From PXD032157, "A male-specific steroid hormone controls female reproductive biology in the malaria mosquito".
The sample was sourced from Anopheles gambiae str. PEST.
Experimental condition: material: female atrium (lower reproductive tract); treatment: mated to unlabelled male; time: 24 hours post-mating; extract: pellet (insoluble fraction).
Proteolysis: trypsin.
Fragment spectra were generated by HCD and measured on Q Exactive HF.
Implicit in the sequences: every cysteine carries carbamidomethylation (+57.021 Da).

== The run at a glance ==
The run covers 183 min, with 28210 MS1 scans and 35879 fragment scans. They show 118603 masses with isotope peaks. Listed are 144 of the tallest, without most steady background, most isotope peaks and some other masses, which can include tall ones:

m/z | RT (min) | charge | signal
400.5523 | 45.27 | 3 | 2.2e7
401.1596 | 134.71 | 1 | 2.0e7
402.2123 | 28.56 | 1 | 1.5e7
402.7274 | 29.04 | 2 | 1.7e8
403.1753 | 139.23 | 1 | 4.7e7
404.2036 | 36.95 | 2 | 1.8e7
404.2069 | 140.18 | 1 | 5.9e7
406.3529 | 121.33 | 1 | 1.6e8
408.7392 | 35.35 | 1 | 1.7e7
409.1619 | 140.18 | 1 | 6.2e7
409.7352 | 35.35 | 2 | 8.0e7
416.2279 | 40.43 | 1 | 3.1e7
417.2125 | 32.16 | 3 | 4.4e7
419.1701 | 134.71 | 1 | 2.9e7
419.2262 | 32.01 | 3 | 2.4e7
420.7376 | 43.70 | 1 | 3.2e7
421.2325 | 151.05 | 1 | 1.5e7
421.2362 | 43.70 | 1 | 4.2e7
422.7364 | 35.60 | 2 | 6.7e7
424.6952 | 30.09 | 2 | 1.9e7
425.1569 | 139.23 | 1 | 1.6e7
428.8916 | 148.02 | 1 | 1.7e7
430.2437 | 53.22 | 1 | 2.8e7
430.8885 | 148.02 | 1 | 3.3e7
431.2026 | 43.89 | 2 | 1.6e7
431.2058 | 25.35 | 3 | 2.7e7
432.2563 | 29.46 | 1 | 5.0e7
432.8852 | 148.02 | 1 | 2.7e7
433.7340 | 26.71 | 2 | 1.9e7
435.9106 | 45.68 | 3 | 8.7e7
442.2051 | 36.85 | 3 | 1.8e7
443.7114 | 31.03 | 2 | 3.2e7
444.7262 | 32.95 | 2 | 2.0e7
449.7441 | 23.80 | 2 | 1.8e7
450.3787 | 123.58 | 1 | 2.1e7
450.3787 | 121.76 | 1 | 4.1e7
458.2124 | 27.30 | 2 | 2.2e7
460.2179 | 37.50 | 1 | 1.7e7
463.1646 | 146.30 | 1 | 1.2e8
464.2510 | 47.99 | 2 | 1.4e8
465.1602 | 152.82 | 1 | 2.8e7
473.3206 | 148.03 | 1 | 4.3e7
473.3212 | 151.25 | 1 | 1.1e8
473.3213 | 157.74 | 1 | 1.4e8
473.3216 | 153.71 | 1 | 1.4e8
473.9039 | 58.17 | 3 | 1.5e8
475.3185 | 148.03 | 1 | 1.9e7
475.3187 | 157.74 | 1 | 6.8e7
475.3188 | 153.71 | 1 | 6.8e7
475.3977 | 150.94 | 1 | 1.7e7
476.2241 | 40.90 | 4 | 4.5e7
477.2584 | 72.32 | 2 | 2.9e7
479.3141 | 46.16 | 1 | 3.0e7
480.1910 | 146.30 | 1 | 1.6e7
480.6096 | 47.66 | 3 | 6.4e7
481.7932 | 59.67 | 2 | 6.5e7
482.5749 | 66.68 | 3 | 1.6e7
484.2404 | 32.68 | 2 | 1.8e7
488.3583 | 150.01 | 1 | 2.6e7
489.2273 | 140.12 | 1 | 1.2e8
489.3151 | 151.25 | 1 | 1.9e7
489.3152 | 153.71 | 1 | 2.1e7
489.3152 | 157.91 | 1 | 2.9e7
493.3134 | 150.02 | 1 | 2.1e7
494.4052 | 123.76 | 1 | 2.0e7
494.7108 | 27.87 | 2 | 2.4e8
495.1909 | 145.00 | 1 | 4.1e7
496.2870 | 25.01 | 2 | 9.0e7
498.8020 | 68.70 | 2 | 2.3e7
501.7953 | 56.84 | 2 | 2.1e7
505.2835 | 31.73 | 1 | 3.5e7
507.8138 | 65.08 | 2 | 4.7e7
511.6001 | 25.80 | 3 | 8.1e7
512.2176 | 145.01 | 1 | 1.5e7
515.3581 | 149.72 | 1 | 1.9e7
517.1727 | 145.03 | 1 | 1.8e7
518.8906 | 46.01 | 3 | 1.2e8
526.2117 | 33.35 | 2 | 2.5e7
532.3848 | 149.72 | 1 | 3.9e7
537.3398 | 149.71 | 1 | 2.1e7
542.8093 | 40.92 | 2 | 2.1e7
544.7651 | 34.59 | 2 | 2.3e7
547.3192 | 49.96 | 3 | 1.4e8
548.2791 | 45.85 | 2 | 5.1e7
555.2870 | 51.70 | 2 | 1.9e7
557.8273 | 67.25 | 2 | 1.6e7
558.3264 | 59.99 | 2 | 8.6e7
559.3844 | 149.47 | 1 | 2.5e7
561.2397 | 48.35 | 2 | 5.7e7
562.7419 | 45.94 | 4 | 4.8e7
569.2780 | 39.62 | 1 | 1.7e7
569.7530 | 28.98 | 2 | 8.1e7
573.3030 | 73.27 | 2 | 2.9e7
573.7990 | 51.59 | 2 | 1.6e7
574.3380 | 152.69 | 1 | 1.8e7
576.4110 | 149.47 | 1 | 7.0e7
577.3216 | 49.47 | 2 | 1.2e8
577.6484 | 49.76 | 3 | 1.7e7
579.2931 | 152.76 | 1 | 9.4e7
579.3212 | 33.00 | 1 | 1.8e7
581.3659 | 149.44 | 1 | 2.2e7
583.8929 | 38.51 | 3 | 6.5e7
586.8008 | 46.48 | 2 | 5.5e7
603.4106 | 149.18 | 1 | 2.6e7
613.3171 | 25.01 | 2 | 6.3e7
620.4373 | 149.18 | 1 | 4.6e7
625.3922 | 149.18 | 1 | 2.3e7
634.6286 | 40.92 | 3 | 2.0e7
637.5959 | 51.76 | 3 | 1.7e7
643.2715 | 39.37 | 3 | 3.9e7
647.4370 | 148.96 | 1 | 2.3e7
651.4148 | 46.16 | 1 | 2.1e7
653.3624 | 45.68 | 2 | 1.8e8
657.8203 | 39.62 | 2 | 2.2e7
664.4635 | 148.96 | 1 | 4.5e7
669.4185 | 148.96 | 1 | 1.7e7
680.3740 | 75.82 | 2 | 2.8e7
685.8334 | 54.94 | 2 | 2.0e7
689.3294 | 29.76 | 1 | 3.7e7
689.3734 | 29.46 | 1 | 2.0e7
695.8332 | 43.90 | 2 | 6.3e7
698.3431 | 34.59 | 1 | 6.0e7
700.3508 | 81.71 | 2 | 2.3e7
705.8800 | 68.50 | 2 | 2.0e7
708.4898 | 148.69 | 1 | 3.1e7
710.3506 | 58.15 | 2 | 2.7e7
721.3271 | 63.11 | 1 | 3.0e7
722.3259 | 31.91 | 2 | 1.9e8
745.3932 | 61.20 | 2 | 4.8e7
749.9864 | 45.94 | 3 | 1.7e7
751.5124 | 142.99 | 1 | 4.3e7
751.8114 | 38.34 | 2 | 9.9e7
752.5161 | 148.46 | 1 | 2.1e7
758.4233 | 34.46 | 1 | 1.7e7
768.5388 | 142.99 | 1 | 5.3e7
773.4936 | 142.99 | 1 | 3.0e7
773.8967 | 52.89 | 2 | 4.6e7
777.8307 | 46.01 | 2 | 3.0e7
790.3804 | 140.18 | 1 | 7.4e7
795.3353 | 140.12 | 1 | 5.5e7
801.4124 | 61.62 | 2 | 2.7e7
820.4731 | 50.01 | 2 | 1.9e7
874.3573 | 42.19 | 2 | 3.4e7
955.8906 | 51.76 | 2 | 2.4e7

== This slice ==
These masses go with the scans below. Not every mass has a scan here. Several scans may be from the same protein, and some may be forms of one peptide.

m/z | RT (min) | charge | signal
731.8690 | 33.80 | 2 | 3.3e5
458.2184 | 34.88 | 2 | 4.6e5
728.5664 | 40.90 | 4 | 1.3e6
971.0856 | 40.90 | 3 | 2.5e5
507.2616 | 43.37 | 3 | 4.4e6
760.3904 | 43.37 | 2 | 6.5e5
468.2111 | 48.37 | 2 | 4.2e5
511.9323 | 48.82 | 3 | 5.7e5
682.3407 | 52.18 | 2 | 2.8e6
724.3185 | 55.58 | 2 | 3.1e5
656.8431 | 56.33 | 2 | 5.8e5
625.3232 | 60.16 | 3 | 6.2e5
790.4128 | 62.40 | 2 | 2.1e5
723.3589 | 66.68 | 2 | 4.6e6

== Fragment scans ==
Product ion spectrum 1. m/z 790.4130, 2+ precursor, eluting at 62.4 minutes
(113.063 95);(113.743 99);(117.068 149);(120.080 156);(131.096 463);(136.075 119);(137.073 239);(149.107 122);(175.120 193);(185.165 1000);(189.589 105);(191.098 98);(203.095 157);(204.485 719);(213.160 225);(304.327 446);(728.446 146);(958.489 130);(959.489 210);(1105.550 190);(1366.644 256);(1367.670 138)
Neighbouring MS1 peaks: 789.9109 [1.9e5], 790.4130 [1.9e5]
Assignments:
- y1, 175.12
- y6, 728.45
- y8, 958.49
- y9, 1105.55
- y12, 1366.64
- b2, 213.16
- a2, 185.17
- Imm-F, 120.08
- y8 13C, 959.49
Best candidate: VLSSSFDDAQLQIR selected as M+1, probability 90%

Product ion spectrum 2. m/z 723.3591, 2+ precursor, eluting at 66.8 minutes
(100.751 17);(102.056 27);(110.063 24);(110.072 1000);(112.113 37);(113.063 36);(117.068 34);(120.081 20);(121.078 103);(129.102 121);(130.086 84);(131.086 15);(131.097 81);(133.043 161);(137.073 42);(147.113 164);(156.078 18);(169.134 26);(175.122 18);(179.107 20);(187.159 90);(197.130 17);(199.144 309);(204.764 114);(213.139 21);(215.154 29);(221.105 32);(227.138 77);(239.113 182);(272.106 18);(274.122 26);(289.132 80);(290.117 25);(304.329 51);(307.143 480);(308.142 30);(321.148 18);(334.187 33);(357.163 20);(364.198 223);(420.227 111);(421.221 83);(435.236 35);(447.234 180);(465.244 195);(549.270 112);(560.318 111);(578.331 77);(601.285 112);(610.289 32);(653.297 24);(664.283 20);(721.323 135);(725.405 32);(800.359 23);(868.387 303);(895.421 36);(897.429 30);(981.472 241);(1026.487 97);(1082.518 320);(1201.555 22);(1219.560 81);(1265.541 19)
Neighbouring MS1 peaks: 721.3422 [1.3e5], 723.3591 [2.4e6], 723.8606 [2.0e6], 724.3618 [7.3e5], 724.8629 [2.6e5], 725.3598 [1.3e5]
Assignments:
- y1, 147.11
- y2, 307.14
- y3, 420.23
- y4, 549.27
- b9, 1026.49
- y1-H2O, 129.10
- y1-NH3, 130.09
- y2-H2O, 289.13
- y2-NH3, 290.12
- Imm-E, 102.06
- Imm-F, 120.08
- Imm-C(cam), 133.04
Best candidate: KTSFANFTEICK, probability 90%

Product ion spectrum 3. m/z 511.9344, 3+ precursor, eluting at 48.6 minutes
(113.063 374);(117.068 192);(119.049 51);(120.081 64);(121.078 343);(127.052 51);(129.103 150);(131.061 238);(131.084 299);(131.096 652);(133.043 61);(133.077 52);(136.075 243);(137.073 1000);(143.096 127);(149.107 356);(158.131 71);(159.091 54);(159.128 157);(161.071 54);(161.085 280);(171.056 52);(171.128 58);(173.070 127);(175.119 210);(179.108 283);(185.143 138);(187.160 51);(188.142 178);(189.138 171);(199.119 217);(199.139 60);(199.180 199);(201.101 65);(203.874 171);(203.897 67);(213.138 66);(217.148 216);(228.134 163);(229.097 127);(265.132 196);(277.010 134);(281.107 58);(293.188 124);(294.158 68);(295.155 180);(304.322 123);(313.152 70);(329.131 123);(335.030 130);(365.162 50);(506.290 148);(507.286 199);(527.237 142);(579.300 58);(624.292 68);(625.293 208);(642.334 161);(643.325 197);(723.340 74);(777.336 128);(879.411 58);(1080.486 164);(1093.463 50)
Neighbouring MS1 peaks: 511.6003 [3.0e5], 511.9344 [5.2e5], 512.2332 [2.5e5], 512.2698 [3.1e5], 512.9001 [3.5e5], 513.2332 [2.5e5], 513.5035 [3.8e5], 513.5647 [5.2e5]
Assignments:
- y1, 175.12
- y6, 879.41
- y8, 1080.49
- b3, 228.13
- Imm-C(cam), 133.04
Best candidate: GGILISNCE(me)CLKR, probability 35%

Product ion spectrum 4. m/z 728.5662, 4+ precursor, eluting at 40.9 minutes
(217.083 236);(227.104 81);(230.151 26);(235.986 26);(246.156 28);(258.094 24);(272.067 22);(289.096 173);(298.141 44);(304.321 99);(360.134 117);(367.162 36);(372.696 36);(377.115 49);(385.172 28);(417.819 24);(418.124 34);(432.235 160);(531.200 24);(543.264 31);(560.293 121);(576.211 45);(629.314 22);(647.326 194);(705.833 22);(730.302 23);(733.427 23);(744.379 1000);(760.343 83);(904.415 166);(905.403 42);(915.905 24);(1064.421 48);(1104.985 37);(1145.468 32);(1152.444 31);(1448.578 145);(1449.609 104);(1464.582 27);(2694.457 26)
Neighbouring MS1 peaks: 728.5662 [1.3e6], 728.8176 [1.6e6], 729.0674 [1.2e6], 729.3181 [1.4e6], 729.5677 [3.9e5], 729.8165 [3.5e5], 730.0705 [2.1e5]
Assignments:
- y2, 246.16
- y3, 432.24
- y4, 560.29
- y5, 647.33
- y6, 744.38
- y6++, 372.70
- y7, 904.42
- y8, 1064.42
- y12, 1448.58
- b2, 217.08
- b3, 377.12
- b5, 576.21
- y4-NH3, 543.26
- y5-H2O, 629.31
- b16-NH3++, 915.91
- internal PE, 227.10
- internal TK, 230.15
- internal CQ, 289.10
- internal PEA, 298.14
- internal CQA, 360.13
- internal PEAS, 385.17
- internal PCC, 418.12
- internal PCCLTK, 760.34
Best candidate: SECQAKPCCLTKPEASCCPSQWAR, probability 90%

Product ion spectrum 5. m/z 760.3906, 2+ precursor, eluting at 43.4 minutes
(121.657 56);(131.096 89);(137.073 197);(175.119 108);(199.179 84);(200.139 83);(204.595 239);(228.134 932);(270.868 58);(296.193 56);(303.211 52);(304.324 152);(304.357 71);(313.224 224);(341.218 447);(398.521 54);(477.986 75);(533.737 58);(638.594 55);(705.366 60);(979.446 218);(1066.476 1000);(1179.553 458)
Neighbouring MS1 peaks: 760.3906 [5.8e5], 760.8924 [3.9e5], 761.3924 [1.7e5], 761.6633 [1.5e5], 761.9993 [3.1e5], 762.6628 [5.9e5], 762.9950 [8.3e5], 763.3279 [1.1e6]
Assignments:
- y1, 175.12
- y2, 303.21
- y5, 705.37
- y7, 979.45
- y8, 1066.48
- y8++, 533.74
- y9, 1179.55
- b3, 228.13
- b4, 341.22
- a3, 200.14
- a4, 313.22
Best candidate: GGILISNCECLKR, probability 99%

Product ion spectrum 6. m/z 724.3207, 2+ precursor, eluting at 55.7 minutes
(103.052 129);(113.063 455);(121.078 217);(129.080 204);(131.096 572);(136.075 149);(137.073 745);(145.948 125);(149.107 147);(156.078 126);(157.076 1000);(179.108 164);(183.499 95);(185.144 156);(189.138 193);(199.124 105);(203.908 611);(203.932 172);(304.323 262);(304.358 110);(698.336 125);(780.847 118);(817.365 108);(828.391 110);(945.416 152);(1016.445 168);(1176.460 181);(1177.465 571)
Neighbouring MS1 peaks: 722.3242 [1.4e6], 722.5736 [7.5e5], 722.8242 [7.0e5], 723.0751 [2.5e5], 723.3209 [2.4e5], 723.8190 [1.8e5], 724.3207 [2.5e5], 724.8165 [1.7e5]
Assignments: none
Best candidate: unidentified

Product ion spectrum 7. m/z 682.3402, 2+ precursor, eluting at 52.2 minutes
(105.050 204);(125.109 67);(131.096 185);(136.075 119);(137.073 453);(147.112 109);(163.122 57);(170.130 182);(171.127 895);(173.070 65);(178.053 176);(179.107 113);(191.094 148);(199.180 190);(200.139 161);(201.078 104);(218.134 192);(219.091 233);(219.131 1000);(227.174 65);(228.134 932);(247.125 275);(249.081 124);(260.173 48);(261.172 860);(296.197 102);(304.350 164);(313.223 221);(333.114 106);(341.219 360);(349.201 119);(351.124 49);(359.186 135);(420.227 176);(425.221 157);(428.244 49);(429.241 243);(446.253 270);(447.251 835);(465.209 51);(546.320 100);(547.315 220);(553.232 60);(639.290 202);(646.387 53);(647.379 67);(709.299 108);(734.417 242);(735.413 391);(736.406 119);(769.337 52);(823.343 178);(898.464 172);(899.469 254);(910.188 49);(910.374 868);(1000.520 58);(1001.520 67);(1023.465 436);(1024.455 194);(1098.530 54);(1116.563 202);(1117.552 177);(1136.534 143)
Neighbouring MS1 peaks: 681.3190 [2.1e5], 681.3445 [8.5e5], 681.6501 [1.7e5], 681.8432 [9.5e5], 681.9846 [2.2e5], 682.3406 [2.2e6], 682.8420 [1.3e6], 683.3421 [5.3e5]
Compared with scan 5, this peptide measures about 156.10 Da lighter. Recurring here: scan 5's b3 and b4. Shifted by that mass: that scan's y2 to 147.11 (y1 here), y7 to 823.34 (y6 here), y8 to 910.37 (y7 here), y9 to 1023.47 (y8 here).
Assignments:
- y1, 147.11
- y3, 420.23
- y5, 709.30
- y6, 823.34
- y7, 910.37
- y8, 1023.47
- y9, 1136.53
- b3, 228.13
- b4, 341.22
- a3, 200.14
- a4, 313.22
Best candidate: GGILISNCECLK, probability 99%

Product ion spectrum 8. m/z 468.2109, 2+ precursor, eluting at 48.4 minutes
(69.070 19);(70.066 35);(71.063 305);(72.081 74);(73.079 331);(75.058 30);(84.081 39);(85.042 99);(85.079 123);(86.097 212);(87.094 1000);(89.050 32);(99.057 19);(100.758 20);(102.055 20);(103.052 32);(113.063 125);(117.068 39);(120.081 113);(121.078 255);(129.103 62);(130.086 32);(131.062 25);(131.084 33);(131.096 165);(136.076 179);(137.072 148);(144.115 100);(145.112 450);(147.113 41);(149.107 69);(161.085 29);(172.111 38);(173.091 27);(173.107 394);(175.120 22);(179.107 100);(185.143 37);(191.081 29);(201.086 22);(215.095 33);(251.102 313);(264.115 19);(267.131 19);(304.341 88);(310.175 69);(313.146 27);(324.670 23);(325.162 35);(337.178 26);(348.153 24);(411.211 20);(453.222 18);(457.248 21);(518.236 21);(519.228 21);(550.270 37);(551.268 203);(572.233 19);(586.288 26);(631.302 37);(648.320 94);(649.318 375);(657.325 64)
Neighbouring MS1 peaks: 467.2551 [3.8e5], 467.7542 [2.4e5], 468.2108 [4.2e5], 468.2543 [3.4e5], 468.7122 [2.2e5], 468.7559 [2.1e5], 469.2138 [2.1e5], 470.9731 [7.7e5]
Assignments:
- y1, 147.11
- y2, 310.18
- y3, 457.25
- y4, 586.29
- y5, 657.33
- y1-H2O, 129.10
- y1-NH3, 130.09
- a2, 251.10
- Imm-K-NH3, 84.08
- Imm-E, 102.06
- Imm-F, 120.08
- Imm-Y, 136.08
Best candidate: DYAEFYK, probability 85%

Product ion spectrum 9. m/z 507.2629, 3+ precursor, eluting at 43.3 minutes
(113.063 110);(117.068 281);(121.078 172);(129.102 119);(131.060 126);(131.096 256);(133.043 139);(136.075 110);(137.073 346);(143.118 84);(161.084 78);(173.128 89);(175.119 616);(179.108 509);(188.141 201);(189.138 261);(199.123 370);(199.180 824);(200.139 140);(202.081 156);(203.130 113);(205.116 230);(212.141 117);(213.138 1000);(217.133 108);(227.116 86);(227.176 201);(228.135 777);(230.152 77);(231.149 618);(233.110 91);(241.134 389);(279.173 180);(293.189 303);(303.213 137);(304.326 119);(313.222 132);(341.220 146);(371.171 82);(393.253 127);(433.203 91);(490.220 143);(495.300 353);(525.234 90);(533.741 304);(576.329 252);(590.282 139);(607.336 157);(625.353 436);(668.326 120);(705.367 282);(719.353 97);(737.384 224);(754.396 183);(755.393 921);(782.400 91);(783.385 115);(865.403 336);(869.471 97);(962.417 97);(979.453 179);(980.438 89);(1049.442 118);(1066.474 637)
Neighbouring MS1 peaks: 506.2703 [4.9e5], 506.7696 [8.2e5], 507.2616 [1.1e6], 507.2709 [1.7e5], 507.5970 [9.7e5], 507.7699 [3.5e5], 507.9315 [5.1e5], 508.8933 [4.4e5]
The same neutral mass as scan 5, in a different charge state and at about the same time. Shared peaks include that scan's b3, b4, y1, y2, y5, y7, y8 and y8++.
Assignments:
- y1, 175.12
- y2, 303.21
- y4, 576.33
- y5, 705.37
- y6, 865.40
- y6++, 433.20
- y7, 979.45
- y7++, 490.22
- y8, 1066.47
- y8++, 533.74
- y9++, 590.28
- b3, 228.14
- b4, 341.22
- y7-NH3, 962.42
- y8-NH3, 1049.44
- y8-NH3++, 525.23
- a3, 200.14
- a4, 313.22
- Imm-C(cam), 133.04
Best candidate: GGILISNCECLKR, probability 99%

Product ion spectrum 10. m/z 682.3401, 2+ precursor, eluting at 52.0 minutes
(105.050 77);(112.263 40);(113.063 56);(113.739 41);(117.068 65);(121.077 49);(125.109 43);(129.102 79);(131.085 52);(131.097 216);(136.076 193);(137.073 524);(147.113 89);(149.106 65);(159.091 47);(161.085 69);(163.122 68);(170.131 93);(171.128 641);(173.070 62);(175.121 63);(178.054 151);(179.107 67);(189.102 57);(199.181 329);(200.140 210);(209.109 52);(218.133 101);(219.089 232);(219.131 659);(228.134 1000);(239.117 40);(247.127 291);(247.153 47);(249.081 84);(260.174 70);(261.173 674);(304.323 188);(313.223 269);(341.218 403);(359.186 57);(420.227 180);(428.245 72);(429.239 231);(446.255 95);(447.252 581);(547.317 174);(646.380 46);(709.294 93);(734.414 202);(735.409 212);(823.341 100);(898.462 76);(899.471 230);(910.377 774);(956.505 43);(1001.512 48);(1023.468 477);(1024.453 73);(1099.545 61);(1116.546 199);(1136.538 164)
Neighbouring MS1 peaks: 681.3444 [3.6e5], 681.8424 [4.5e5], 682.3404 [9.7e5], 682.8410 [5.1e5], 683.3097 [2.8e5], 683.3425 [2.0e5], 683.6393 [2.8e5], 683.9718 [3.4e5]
Same precursor as scan 7 and at about the same time. Shared peaks include scan 7's b4, y1, y3, y5, y6, y7, y8 and y9.
Assignments:
- y1, 147.11
- y3, 420.23
- y5, 709.29
- y6, 823.34
- y7, 910.38
- y8, 1023.47
- y9, 1136.54
- b3, 228.13
- b4, 341.22
- y1-H2O, 129.10
- a3, 200.14
- a4, 313.22
Best candidate: GGILISNCECLK, probability 99%

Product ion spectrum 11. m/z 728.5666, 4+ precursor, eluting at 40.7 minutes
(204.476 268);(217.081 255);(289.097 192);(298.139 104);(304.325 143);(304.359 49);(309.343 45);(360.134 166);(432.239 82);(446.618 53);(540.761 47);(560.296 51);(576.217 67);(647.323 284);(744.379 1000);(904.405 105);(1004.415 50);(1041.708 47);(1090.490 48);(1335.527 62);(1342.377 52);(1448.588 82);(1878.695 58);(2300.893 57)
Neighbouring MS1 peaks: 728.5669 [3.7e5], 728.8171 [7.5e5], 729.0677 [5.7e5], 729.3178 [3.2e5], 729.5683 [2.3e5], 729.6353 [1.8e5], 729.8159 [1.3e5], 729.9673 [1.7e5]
The same precursor as scan 4 and at about the same time. Recurring here: scan 4's b2, b5, y3, y4, y5, y6, y7 and y12.
Assignments:
- y3, 432.24
- y4, 560.30
- y5, 647.32
- y6, 744.38
- y7, 904.41
- y12, 1448.59
- b2, 217.08
- b5, 576.22
- b11, 1335.53
- b17++, 1004.42
- internal CQ, 289.10
- internal PEA, 298.14
- internal CQA, 360.13
Best candidate: SECQAKPCCLTKPEASCCPSQWAR, probability 90%

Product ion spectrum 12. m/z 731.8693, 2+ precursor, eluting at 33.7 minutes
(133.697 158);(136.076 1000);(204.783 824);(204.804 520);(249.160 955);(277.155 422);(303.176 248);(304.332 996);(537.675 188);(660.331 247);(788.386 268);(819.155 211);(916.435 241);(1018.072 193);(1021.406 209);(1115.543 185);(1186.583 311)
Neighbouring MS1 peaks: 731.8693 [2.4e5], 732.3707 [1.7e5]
Assignments:
- y2, 303.18
- y5, 660.33
- y6, 788.39
- y7, 916.44
- y9, 1115.54
- y10, 1186.58
- b2, 277.16
- a2, 249.16
- Imm-Y, 136.08
Best candidate: YLAAQQQVEEQR, probability 99%

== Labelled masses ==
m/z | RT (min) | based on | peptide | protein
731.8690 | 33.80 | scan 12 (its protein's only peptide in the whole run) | YLAAQQQVEEQR | Uncharacterized protein (A0A1S4GYA3) (rests on one peptide)
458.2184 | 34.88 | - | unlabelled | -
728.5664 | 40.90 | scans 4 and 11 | SECQAKPCCLTKPEASCCPSQWAR | Ultrahigh sulfur keratin-associated protein (A0A903XN91)
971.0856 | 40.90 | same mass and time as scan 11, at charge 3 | SECQAKPCCLTKPEASCCPSQWAR | Ultrahigh sulfur keratin-associated protein (A0A903XN91)
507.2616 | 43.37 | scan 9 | GGILISNCECLKR | Ultrahigh sulfur keratin-associated protein (A0A903XN91)
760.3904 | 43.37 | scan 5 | GGILISNCECLKR | Ultrahigh sulfur keratin-associated protein (A0A903XN91)
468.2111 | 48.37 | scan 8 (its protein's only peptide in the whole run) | DYAEFYK | AGAP007768-PA (A0NFA7) (rests on one peptide)
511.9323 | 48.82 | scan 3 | GGILISNCE(me)CLKR (only a guess) | Ultrahigh sulfur keratin-associated protein (A0A903XN91), if the peptide is right
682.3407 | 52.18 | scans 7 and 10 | GGILISNCECLK | Ultrahigh sulfur keratin-associated protein (A0A903XN91)
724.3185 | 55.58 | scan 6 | unlabelled | -
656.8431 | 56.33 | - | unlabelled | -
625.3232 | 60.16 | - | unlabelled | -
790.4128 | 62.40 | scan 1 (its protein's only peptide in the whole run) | VLSSSFDDAQLQIR selected as M+1 | Uncharacterized protein (A0A1S4GYA3) (rests on one peptide)
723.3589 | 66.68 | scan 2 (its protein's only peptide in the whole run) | KTSFANFTEICK | Eukaryotic translation initiation factor 2 subunit 2 (Q7QJ27) (rests on one peptide)

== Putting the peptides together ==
- Scans 1 and 12: 2 peptides of Uncharacterized protein (A0A1S4GYA3). These scans cover residues 445-456 and 646-659 of its 677 residues.
- Scans 4, 5, 7, 9, 10 and 11: 3 peptides of Ultrahigh sulfur keratin-associated protein (A0A903XN91). These scans cover residues 30-42 and 52-75 of its 264 residues. Scan 3 may belong here too.